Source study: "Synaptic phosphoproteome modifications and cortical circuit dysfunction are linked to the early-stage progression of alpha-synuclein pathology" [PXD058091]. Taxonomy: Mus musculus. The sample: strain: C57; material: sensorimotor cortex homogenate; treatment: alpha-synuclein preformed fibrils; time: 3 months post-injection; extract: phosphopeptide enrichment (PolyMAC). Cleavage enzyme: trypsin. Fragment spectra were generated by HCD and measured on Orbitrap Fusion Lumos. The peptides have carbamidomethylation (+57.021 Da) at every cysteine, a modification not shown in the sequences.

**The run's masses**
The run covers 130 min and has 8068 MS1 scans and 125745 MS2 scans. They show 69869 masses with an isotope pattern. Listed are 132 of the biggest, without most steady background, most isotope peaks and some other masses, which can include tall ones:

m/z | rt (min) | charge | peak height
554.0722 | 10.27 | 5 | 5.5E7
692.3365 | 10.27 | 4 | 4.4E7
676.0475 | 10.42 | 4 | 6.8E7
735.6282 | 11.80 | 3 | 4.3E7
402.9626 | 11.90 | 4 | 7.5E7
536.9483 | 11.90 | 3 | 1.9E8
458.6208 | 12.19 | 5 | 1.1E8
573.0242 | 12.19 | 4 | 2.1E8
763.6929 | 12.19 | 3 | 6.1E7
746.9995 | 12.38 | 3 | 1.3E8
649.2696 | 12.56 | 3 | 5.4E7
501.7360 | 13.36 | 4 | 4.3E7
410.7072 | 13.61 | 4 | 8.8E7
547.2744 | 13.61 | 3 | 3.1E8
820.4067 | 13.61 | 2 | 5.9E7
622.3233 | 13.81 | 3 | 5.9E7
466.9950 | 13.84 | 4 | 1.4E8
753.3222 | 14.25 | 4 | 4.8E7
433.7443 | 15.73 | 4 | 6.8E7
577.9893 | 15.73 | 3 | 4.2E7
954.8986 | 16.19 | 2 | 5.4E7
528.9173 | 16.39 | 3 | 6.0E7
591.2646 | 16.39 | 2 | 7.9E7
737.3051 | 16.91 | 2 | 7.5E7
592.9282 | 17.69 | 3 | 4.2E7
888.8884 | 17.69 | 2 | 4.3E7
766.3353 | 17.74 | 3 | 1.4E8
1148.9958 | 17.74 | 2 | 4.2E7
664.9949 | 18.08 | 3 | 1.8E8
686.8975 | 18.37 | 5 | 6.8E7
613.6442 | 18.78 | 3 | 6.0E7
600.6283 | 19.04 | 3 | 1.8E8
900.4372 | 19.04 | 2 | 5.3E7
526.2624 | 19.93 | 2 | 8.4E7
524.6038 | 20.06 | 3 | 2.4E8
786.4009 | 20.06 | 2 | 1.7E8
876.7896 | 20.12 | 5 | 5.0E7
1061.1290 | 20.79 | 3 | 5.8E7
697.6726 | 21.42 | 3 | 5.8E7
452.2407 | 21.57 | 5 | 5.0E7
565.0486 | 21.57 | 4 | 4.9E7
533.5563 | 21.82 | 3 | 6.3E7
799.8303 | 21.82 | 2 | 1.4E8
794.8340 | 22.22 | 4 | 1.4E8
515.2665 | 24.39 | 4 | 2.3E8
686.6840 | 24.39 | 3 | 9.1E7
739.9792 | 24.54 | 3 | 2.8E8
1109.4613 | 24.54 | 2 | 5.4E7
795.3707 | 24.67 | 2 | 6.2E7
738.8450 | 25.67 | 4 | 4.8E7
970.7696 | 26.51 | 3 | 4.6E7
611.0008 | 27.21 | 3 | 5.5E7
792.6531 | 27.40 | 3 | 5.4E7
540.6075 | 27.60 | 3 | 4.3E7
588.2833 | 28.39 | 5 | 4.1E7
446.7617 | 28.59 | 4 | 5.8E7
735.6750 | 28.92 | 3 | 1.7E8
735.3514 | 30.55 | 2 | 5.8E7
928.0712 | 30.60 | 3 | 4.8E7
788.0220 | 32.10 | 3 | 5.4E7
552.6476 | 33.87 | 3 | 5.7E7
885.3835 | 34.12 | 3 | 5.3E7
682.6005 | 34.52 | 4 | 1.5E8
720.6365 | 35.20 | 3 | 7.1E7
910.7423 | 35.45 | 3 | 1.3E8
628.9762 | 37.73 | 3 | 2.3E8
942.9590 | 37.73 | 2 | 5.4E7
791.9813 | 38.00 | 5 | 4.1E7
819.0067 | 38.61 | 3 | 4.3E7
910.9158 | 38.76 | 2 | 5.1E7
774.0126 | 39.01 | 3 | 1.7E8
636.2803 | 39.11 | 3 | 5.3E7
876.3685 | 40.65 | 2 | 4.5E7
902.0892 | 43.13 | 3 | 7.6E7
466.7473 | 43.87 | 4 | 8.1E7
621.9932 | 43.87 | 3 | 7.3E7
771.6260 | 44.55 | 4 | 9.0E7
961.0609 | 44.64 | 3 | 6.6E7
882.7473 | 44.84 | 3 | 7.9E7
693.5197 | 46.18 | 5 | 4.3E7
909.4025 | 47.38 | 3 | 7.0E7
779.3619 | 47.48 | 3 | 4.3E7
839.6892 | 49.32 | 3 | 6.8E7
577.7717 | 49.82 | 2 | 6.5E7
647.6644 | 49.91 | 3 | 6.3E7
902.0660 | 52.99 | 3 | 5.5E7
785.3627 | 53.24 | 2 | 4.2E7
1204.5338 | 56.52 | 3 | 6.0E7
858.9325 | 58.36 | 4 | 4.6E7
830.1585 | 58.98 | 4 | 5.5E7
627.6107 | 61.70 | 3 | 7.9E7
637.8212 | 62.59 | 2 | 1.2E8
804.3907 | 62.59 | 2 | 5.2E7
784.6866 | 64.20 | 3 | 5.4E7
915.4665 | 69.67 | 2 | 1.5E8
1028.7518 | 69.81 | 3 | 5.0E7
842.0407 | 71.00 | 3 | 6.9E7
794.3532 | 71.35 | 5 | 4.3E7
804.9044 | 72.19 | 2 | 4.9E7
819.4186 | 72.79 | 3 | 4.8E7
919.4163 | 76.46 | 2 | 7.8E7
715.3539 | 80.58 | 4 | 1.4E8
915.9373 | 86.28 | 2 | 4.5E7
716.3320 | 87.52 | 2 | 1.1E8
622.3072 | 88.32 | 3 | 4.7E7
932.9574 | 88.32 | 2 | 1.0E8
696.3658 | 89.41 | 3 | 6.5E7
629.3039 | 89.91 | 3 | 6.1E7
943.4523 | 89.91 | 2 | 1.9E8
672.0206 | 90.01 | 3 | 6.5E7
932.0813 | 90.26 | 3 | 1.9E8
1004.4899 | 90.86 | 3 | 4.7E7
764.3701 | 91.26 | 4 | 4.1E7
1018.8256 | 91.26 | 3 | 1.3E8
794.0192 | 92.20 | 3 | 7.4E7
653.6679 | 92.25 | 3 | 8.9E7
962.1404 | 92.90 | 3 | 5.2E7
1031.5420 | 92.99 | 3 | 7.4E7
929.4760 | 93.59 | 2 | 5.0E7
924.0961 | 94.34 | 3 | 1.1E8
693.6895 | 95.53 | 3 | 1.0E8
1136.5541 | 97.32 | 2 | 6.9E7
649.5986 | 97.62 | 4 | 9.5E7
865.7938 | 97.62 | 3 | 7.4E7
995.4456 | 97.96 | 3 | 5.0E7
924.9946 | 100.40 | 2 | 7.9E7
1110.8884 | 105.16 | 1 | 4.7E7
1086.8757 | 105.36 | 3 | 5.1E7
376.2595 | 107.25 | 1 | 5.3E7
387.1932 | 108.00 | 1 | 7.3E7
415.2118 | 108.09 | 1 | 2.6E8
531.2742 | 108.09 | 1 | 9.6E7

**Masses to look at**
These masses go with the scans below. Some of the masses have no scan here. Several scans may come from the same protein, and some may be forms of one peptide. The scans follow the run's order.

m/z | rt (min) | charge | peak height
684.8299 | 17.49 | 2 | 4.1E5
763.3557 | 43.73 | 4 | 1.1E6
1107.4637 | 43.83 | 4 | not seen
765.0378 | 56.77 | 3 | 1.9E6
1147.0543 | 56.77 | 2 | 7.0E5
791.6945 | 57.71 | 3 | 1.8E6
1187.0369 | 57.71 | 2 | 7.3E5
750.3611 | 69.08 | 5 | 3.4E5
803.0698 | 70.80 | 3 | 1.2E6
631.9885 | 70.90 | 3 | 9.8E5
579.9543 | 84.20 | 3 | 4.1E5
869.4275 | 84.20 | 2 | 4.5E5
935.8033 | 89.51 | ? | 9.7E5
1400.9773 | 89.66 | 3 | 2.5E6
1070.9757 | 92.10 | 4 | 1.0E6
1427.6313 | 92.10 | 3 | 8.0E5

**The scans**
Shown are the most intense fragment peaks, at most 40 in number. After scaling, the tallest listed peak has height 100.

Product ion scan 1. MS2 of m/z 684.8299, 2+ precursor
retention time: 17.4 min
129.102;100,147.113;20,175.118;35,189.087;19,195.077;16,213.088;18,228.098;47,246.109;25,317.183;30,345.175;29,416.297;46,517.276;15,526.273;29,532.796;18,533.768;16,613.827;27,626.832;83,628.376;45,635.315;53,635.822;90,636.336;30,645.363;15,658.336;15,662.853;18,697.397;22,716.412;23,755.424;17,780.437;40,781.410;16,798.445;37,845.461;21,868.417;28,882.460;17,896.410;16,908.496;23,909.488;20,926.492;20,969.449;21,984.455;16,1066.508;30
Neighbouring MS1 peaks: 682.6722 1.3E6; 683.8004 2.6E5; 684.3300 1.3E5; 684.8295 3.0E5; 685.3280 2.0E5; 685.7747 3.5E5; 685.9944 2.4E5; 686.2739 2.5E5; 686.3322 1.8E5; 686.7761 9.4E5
Shortlist:
#1 STGVQTS(ph)PDLRK | 0.98
Protein: Inhibitory synaptic factor 2A (Insyn2a, Q3USH1)
Fragment ions:
129.102;100 y(1)-H2O,147.113;20 y(1),175.118;35 n/a,189.087;19 b(2),195.077;16 n/a,213.088;18 n/a,228.098;47 b(3)-H2O,246.109;25 b(3),317.183;30 a(4),345.175;29 b(4),416.297;46 y(3),517.276;15 n/a,526.273;29 n/a,532.796;18 n/a,533.768;16 n/a,613.827;27 n/a,626.832;83 n/a,628.376;45 y(5),635.315;53 n/a,635.822;90 n/a,636.336;30 n/a,645.363;15 n/a,658.336;15 n/a,662.853;18 n/a,697.397;22 y(6)-H3PO4,716.412;23 n/a,755.424;17 n/a,780.437;40 n/a,781.410;16 n/a,798.445;37 y(7)-H3PO4,845.461;21 n/a,868.417;28 n/a,882.460;17 n/a,896.410;16 n/a,908.496;23 n/a,909.488;20 n/a,926.492;20 n/a,969.449;21 n/a,984.455;16 n/a,1066.508;30 n/a

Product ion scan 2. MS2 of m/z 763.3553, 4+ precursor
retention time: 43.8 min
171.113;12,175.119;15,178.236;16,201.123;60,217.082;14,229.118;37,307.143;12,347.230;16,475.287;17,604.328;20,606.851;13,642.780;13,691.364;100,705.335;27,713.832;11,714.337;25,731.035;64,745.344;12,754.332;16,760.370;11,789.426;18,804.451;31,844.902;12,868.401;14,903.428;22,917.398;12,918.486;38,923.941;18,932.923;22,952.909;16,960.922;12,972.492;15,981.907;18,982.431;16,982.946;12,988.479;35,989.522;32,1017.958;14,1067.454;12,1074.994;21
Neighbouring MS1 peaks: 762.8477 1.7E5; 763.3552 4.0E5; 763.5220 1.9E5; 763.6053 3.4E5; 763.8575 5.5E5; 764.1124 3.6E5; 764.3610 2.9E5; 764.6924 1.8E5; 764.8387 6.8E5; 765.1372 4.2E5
Shortlist:
#1 VESEES(ph)GDEEGKKHGGGGIVANLSEQSLK | 0.50
#2 VES(ph)EESGDEEGKKHGGGGIVANLSEQSLK | 0.40
Protein: Protein phosphatase 1 regulatory subunit 7 (Ppp1r7, Q3UM45)
Fragment ions, taking the likeliest candidate:
171.113;12 internal GI,175.119;15 n/a,178.236;16 n/a,201.123;60 a(2),217.082;14 internal ES,229.118;37 b(2),307.143;12 n/a,347.230;16 y(3),475.287;17 y(4),604.328;20 y(5),606.851;13 n/a,642.780;13 n/a,691.364;100 y(6),705.335;27 n/a,713.832;11 n/a,714.337;25 n/a,731.035;64 n/a,745.344;12 n/a,754.332;16 n/a,760.370;11 n/a,789.426;18 n/a,804.451;31 y(7),844.902;12 n/a,868.401;14 n/a,903.428;22 n/a,917.398;12 n/a,918.486;38 y(8),923.941;18 n/a,932.923;22 b(19)-H3PO4++,952.909;16 n/a,960.922;12 n/a,972.492;15 y(9)-NH3,981.907;18 b(19)++,982.431;16 n/a,982.946;12 n/a,988.479;35 n/a,989.522;32 y(9),1017.958;14 b(21)-H3PO4++,1067.454;12 n/a,1074.994;21 b(22)-H3PO4++

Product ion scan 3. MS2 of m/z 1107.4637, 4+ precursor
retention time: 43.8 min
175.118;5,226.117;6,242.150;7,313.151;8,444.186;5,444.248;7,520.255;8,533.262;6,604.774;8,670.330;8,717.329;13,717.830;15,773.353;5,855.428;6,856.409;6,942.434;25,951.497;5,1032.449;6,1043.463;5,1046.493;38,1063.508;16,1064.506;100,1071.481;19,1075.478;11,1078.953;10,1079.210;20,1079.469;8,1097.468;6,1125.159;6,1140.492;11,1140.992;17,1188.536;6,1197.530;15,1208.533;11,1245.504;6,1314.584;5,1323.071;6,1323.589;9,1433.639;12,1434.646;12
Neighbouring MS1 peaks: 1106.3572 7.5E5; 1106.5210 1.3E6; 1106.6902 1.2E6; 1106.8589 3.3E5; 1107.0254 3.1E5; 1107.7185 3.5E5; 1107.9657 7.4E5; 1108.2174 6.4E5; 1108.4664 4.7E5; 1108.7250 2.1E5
Shortlist:
#1 QDS(ph)QDNCKGWNEGALGGHLSESGVEEEPQHESGQHQTER | 0.65
#2 QDSQDNCKGWNEGALGGHLS(ph)ESGVEEEPQHESGQHQTER | 0.20
Protein: Raftlin-2 (Rftn2, Q8CHX7)
Fragment ions, taking the likeliest candidate:
175.118;5 y(1),226.117;6 n/a,242.150;7 internal GAL,313.151;8 n/a,444.186;5 n/a,444.248;7 n/a,520.255;8 n/a,533.262;6 y(4),604.774;8 y(10)++,670.330;8 y(5),717.329;13 y(12)++,717.830;15 y(12)++ iso1,773.353;5 y(13)-NH3++,855.428;6 n/a,856.409;6 n/a,942.434;25 y(8),951.497;5 n/a,1032.449;6 y(18)++,1043.463;5 y(29)+++,1046.493;38 n/a,1063.508;16 n/a,1064.506;100 n/a,1071.481;19 y(9),1075.478;11 n/a,1078.953;10 n/a,1079.210;20 n/a,1079.469;8 n/a,1097.468;6 n/a,1125.159;6 n/a,1140.492;11 y(20)++,1140.992;17 y(20)++ iso1,1188.536;6 y(21)-NH3++,1197.530;15 n/a,1208.533;11 y(10),1245.504;6 b(23)-H2O++,1314.584;5 n/a,1323.071;6 n/a,1323.589;9 n/a,1433.639;12 y(12),1434.646;12 y(27)-NH3++

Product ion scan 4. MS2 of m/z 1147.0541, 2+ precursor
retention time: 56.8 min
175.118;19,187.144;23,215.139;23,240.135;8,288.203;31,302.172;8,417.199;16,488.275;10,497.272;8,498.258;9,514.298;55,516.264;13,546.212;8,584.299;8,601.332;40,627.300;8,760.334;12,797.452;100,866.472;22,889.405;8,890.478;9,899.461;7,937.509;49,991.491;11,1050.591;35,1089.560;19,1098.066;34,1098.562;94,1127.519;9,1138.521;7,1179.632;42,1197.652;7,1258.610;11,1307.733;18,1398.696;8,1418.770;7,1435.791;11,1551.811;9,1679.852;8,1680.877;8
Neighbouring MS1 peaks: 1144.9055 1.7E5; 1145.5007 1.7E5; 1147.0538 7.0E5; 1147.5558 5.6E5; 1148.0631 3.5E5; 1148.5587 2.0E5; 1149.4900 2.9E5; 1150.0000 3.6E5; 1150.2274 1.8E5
Shortlist:
#1 TLSDVEDQKELAS(ph)PVSPELR | 0.99
Protein: E3 ubiquitin-protein ligase UBR4 (Ubr4, A2AN08)
Fragment ions:
175.118;19 y(1),187.144;23 a(2),215.139;23 b(2),240.135;8 n/a,288.203;31 y(2),302.172;8 b(3),417.199;16 b(4),488.275;10 a(5),497.272;8 y(4)-NH3,498.258;9 b(5)-H2O,514.298;55 y(4),516.264;13 b(5),546.212;8 n/a,584.299;8 y(5)-NH3,601.332;40 y(5),627.300;8 b(6)-H2O,760.334;12 b(7),797.452;100 y(7),866.472;22 y(8)-H3PO4,889.405;8 n/a,890.478;9 n/a,899.461;7 n/a,937.509;49 y(9)-H3PO4,991.491;11 n/a,1050.591;35 y(10)-H3PO4,1089.560;19 n/a,1098.066;34 p-H3PO4++,1098.562;94 n/a,1127.519;9 b(10)-H2O,1138.521;7 p-NH3++,1179.632;42 y(11)-H3PO4,1197.652;7 n/a,1258.610;11 b(11),1307.733;18 y(12)-H3PO4,1398.696;8 b(13)-H3PO4,1418.770;7 n/a,1435.791;11 y(13)-H3PO4,1551.811;9 n/a,1679.852;8 y(15)-H3PO4,1680.877;8 n/a

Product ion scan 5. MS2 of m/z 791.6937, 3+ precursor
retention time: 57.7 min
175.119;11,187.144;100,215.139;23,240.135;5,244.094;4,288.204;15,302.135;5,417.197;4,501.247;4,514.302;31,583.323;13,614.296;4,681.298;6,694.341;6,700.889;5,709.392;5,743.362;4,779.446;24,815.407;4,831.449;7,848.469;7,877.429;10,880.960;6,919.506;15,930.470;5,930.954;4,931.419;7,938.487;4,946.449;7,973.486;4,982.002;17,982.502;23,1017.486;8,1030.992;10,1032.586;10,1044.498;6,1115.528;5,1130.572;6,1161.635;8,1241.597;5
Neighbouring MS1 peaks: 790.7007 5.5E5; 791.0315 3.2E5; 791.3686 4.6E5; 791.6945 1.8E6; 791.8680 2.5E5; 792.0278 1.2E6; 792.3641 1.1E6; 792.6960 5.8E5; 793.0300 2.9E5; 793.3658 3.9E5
Compared with scan 4, this peptide measures about 79.97 Da heavier. Shared peaks include scan 4's b(2), b(4), y(1), y(2) and y(4). Moved by the same mass: scan 4's y(5) to 681.298, y(7) to 877.429.
Shortlist:
#1 TLSDVEDQKELAS(ph)PVS(ph)PELR | 0.99
Protein: E3 ubiquitin-protein ligase UBR4 (Ubr4, A2AN08)
Fragment ions:
175.119;11 y(1),187.144;100 a(2),215.139;23 b(2),240.135;5 n/a,244.094;4 internal DQ,288.204;15 y(2),302.135;5 internal SDV,417.197;4 b(4),501.247;4 n/a,514.302;31 y(4),583.323;13 y(5)-H3PO4,614.296;4 n/a,681.298;6 y(5),694.341;6 n/a,700.889;5 n/a,709.392;5 n/a,743.362;4 n/a,779.446;24 y(7)-H3PO4,815.407;4 n/a,831.449;7 n/a,848.469;7 n/a,877.429;10 y(7),880.960;6 n/a,919.506;15 n/a,930.470;5 n/a,930.954;4 n/a,931.419;7 n/a,938.487;4 n/a,946.449;7 y(8)-H3PO4,973.486;4 n/a,982.002;17 n/a,982.502;23 n/a,1017.486;8 y(9)-H3PO4,1030.992;10 y(18)-H3PO4++,1032.586;10 n/a,1044.498;6 n/a,1115.528;5 n/a,1130.572;6 y(10)-H3PO4,1161.635;8 n/a,1241.597;5 b(11)-NH3

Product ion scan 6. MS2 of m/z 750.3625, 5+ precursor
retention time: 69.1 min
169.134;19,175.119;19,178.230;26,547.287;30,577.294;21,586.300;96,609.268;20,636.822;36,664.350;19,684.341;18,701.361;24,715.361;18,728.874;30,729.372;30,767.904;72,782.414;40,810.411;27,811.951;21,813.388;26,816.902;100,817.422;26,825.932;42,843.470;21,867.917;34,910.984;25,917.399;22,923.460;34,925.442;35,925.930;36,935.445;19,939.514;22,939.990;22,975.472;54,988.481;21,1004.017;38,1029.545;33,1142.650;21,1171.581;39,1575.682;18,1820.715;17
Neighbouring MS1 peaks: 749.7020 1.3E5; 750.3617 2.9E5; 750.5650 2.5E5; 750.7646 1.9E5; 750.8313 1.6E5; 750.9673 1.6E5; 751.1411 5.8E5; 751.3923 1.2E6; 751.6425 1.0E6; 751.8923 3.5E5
Shortlist:
#1 LKDMELAHRELLNSLGGESS(ph)GGTTPVGSFHTEAAR | 0.35
#2 LKDMELAHRELLNSLGGES(ph)SGGTTPVGSFHTEAAR | 0.30
#3 LKDMELAHRELLNSLGGESSGGTT(ph)PVGSFHTEAAR | 0.15
#4 LKDMELAHRELLNSLGGESSGGT(ph)TPVGSFHTEAAR | 0.10
Protein: Rho guanine nucleotide exchange factor 11 (Arhgef11, Q68FM7)
Fragment ions, taking the likeliest candidate:
169.134;19 n/a,175.119;19 y(1),178.230;26 n/a,547.287;30 y(5),577.294;21 y(11)-H2O++,586.300;96 y(11)++,609.268;20 n/a,636.822;36 y(12)++,664.350;19 n/a,684.341;18 y(6),701.361;24 n/a,715.361;18 n/a,728.874;30 n/a,729.372;30 n/a,767.904;72 n/a,782.414;40 b(13)++,810.411;27 n/a,811.951;21 n/a,813.388;26 y(7)-H2O,816.902;100 n/a,817.422;26 b(14)-NH3++,825.932;42 b(14)++,843.470;21 n/a,867.917;34 n/a,910.984;25 b(16)++,917.399;22 n/a,923.460;34 n/a,925.442;35 n/a,925.930;36 n/a,935.445;19 n/a,939.514;22 b(17)++,939.990;22 n/a,975.472;54 y(9),988.481;21 n/a,1004.017;38 b(18)++,1029.545;33 n/a,1142.650;21 n/a,1171.581;39 y(11),1575.682;18 n/a,1820.715;17 n/a

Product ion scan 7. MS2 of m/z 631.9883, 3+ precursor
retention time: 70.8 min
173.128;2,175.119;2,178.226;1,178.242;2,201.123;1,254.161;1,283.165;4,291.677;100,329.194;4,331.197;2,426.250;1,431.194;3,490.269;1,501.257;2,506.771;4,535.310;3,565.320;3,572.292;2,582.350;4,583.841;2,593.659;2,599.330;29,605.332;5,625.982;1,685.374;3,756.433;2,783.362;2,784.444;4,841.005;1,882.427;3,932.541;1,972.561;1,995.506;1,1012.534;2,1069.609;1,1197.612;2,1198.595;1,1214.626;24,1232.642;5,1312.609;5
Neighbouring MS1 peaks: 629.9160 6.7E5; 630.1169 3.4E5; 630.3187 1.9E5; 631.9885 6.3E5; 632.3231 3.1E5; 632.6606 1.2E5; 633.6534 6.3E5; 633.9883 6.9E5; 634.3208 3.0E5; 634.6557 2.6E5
Shortlist:
#1 RQFS(ph)ALVPAFDPRPGR | 0.90
Protein: E3 ubiquitin-protein ligase HECTD1 (Hectd1, Q69ZR2)
Fragment ions:
173.128;2 n/a,175.119;2 y(1),178.226;1 n/a,178.242;2 n/a,201.123;1 n/a,254.161;1 internal PR,283.165;4 y(5)-NH3++,291.677;100 y(5)++,329.194;4 y(3),331.197;2 n/a,426.250;1 n/a,431.194;3 internal PAFD,490.269;1 n/a,501.257;2 b(4)-H3PO4,506.771;4 y(9)++,535.310;3 n/a,565.320;3 y(5)-NH3,572.292;2 b(5)-H3PO4,582.350;4 y(5),583.841;2 n/a,593.659;2 n/a,599.330;29 p-H3PO4+++,605.332;5 n/a,625.982;1 p-H2O+++,685.374;3 b(6)-H3PO4,756.433;2 n/a,783.362;2 b(6),784.444;4 b(7)-H3PO4,841.005;1 n/a,882.427;3 b(7),932.541;1 n/a,972.561;1 n/a,995.506;1 y(9)-NH3,1012.534;2 y(9),1069.609;1 n/a,1197.612;2 n/a,1198.595;1 n/a,1214.626;24 b(11)-H3PO4,1232.642;5 n/a,1312.609;5 b(11)

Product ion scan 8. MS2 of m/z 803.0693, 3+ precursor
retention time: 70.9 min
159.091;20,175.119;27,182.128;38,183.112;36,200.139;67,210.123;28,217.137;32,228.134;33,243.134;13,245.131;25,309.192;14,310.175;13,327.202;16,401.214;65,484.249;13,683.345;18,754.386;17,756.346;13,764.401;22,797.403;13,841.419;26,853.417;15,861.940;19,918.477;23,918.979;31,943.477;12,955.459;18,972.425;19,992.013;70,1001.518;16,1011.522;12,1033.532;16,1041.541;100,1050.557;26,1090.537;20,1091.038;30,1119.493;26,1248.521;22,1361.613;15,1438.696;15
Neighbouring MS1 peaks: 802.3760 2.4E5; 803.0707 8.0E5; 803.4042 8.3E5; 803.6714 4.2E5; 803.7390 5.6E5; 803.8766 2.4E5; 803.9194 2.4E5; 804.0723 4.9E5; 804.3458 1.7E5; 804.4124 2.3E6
Shortlist:
#1 QVVFLQRPVTWNSAAQT(ph)PER | 0.99
Protein: Raftlin-2 (Rftn2, Q8CHX7)
Fragment ions:
159.091;20 imm. W,175.119;27 y(1),182.128;38 n/a,183.112;36 n/a,200.139;67 a(2),210.123;28 b(2)-H2O,217.137;32 n/a,228.134;33 b(2),243.134;13 n/a,245.131;25 n/a,309.192;14 b(3)-H2O,310.175;13 b(3)-NH3,327.202;16 b(3),401.214;65 y(3),484.249;13 y(4)-H3PO4,683.345;18 y(6)-H3PO4,754.386;17 y(7)-H3PO4,756.346;13 n/a,764.401;22 n/a,797.403;13 n/a,841.419;26 y(8)-H3PO4,853.417;15 n/a,861.940;19 y(15)-H3PO4++,918.477;23 y(16)-H3PO4++,918.979;31 y(16)-H3PO4++ iso1,943.477;12 n/a,955.459;18 y(9)-H3PO4,972.425;19 n/a,992.013;70 y(17)-H3PO4++,1001.518;16 n/a,1011.522;12 n/a,1033.532;16 n/a,1041.541;100 y(18)-H3PO4++,1050.557;26 n/a,1090.537;20 y(18)++,1091.038;30 y(18)++ iso1,1119.493;26 n/a,1248.521;22 n/a,1361.613;15 n/a,1438.696;15 y(13)-H3PO4

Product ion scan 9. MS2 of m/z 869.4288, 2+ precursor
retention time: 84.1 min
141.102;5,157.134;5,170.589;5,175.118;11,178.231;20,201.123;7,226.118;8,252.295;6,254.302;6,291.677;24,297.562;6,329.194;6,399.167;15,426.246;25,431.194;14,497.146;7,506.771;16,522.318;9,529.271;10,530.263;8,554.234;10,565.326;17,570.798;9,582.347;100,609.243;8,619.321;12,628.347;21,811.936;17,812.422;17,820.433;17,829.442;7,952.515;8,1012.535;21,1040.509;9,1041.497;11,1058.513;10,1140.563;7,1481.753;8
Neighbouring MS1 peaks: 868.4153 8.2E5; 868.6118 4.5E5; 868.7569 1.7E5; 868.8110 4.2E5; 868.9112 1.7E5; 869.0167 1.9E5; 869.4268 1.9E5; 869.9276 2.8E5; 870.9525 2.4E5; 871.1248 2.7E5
Against scan 7, this peptide measures about 156.10 Da lighter. The peaks in common include that scan's y(1), y(3), y(5), y(9) and y(9)++.
Shortlist:
#1 QFS(ph)ALVPAFDPRPGR | 0.90
Protein: E3 ubiquitin-protein ligase HECTD1 (Hectd1, Q69ZR2)
Fragment ions:
141.102;5 n/a,157.134;5 n/a,170.589;5 n/a,175.118;11 y(1),178.231;20 n/a,201.123;7 n/a,226.118;8 n/a,252.295;6 n/a,254.302;6 n/a,291.677;24 n/a,297.562;6 n/a,329.194;6 y(3),399.167;15 n/a,426.246;25 n/a,431.194;14 internal PAFD,497.146;7 b(4)-NH3,506.771;16 y(9)++,522.318;9 n/a,529.271;10 n/a,530.263;8 n/a,554.234;10 n/a,565.326;17 y(5)-NH3,570.798;9 n/a,582.347;100 y(5),609.243;8 b(5)-H2O,619.321;12 n/a,628.347;21 b(6)-H3PO4,811.936;17 n/a,812.422;17 n/a,820.433;17 p-H3PO4++,829.442;7 n/a,952.515;8 n/a,1012.535;21 y(9),1040.509;9 n/a,1041.497;11 n/a,1058.513;10 n/a,1140.563;7 n/a,1481.753;8 n/a

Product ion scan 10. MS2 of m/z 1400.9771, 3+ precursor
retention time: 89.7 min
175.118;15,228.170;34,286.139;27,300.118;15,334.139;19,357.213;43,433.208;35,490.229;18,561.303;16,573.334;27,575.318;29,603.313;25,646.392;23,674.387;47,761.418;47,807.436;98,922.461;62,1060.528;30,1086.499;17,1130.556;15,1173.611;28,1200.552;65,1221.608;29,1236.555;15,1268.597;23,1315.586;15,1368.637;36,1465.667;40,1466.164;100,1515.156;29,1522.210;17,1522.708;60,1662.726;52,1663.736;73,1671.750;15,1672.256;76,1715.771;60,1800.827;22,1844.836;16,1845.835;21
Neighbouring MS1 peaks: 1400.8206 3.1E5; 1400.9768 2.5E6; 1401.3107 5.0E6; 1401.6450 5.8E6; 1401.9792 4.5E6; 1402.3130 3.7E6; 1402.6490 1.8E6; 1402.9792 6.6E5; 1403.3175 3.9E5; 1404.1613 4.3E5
Shortlist:
#1 VKEFGISPSDIPFSQGGGSRPDLS(ph)PSYDYDDFSPSITR | 0.80
Protein: Isoform 1 of Kinesin-like protein KIF2A (Kif2a, P28740-1), if the peptide is right
Fragment ions:
175.118;15 y(1),228.170;34 b(2),286.139;27 n/a,300.118;15 internal PSD,334.139;19 internal EFG,357.213;43 b(3),433.208;35 n/a,490.229;18 n/a,561.303;16 b(5),573.334;27 y(5),575.318;29 n/a,603.313;25 n/a,646.392;23 a(6),674.387;47 b(6),761.418;47 b(7),807.436;98 y(7),922.461;62 y(8),1060.528;30 b(10),1086.499;17 n/a,1130.556;15 n/a,1173.611;28 b(11),1200.552;65 y(10),1221.608;29 n/a,1236.555;15 n/a,1268.597;23 n/a,1315.586;15 y(11),1368.637;36 n/a,1465.667;40 y(27)-H3PO4++,1466.164;100 y(27)-H3PO4++ iso1,1515.156;29 n/a,1522.210;17 y(28)-H3PO4++,1522.708;60 y(28)-H3PO4++ iso1,1662.726;52 y(14),1663.736;73 y(14) iso1,1671.750;15 y(31)-H3PO4++,1672.256;76 n/a,1715.771;60 n/a,1800.827;22 n/a,1844.836;16 y(16)-H3PO4,1845.835;21 y(16)-H3PO4 iso1

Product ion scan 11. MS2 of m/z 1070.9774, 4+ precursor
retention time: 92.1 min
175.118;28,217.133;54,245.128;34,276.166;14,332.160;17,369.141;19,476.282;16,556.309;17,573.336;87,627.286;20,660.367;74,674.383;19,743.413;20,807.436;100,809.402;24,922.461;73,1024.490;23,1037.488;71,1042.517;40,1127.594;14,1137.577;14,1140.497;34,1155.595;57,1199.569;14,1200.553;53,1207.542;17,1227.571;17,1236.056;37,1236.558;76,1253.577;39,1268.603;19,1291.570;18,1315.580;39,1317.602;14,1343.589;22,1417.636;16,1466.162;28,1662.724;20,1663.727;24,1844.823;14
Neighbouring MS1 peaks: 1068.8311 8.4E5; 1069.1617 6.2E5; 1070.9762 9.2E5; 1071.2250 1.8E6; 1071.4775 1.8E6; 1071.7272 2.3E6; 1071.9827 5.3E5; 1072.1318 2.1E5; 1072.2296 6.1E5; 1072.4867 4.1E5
Shortlist:
#1 VKEFGIS(ph)PSDIPFSQGGGSRPDLS(ph)PSYDYDDFSPSITR | 0.85
#2 VKEFGIS(ph)PSDIPFSQGGGS(ph)RPDLSPSYDYDDFSPSITR | 0.05
Protein: Isoform 1 of Kinesin-like protein KIF2A (Kif2a, P28740-1)
Fragment ions, taking the likeliest candidate:
175.118;28 y(1),217.133;54 internal PF-CO,245.128;34 internal PF,276.166;14 y(2),332.160;17 internal PFS,369.141;19 n/a,476.282;16 y(4),556.309;17 y(5)-NH3,573.336;87 y(5),627.286;20 b(11)++,660.367;74 y(6),674.383;19 b(6),743.413;20 b(7)-H3PO4,807.436;100 y(7),809.402;24 n/a,922.461;73 y(8),1024.490;23 n/a,1037.488;71 y(9),1042.517;40 b(10)-H3PO4,1127.594;14 n/a,1137.577;14 n/a,1140.497;34 b(10),1155.595;57 b(11)-H3PO4,1199.569;14 n/a,1200.553;53 y(10),1207.542;17 y(22)-H3PO4++,1227.571;17 n/a,1236.056;37 y(23)-H3PO4++,1236.558;76 b(11)-NH3,1253.577;39 b(11),1268.603;19 n/a,1291.570;18 n/a,1315.580;39 y(11),1317.602;14 n/a,1343.589;22 y(25)-H3PO4++,1417.636;16 n/a,1466.162;28 n/a,1662.724;20 y(14),1663.727;24 y(14) iso1,1844.823;14 y(16)-H3PO4

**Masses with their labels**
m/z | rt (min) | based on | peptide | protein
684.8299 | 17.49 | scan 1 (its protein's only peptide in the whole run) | STGVQTS(ph)PDLRK | Insyn2a (rests on one peptide)
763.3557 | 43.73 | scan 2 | VESEES(ph)GDEEGKKHGGGGIVANLSEQSLK (site uncertain) | Ppp1r7
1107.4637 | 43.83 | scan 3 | QDS(ph)QDNCKGWNEGALGGHLSESGVEEEPQHESGQHQTER (site uncertain) | Rftn2
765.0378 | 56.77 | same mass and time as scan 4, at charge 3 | TLSDVEDQKELAS(ph)PVSPELR | Ubr4
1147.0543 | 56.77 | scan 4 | TLSDVEDQKELAS(ph)PVSPELR | Ubr4
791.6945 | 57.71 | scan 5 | TLSDVEDQKELAS(ph)PVS(ph)PELR | Ubr4
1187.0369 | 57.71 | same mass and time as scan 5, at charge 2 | TLSDVEDQKELAS(ph)PVS(ph)PELR | Ubr4
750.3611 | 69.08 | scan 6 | LKDMELAHRELLNSLGGESS(ph)GGTTPVGSFHTEAAR (site uncertain) | Arhgef11
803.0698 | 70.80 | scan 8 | QVVFLQRPVTWNSAAQT(ph)PER | Rftn2
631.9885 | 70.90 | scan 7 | RQFS(ph)ALVPAFDPRPGR | Hectd1
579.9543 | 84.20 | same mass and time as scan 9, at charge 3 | QFS(ph)ALVPAFDPRPGR | Hectd1
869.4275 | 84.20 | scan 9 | QFS(ph)ALVPAFDPRPGR | Hectd1
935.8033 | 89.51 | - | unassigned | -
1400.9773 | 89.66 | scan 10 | VKEFGISPSDIPFSQGGGSRPDLS(ph)PSYDYDDFSPSITR (uncertain) | Kif2a, if the peptide is right
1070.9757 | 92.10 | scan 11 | VKEFGIS(ph)PSDIPFSQGGGSRPDLS(ph)PSYDYDDFSPSITR (site uncertain) | Kif2a
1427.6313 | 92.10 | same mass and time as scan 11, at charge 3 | VKEFGIS(ph)PSDIPFSQGGGSRPDLS(ph)PSYDYDDFSPSITR (site uncertain) | Kif2a

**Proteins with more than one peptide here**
- Scans 3 and 8: 2 peptides of Raftlin-2 (Rftn2, Q8CHX7). These scans cover residues 187-225 and 392-411 of its 500 residues.
- Scans 7 and 9: 2 peptides of E3 ubiquitin-protein ligase HECTD1 (Hectd1, Q69ZR2). These scans cover residues 1774-1789 of its 2618 residues.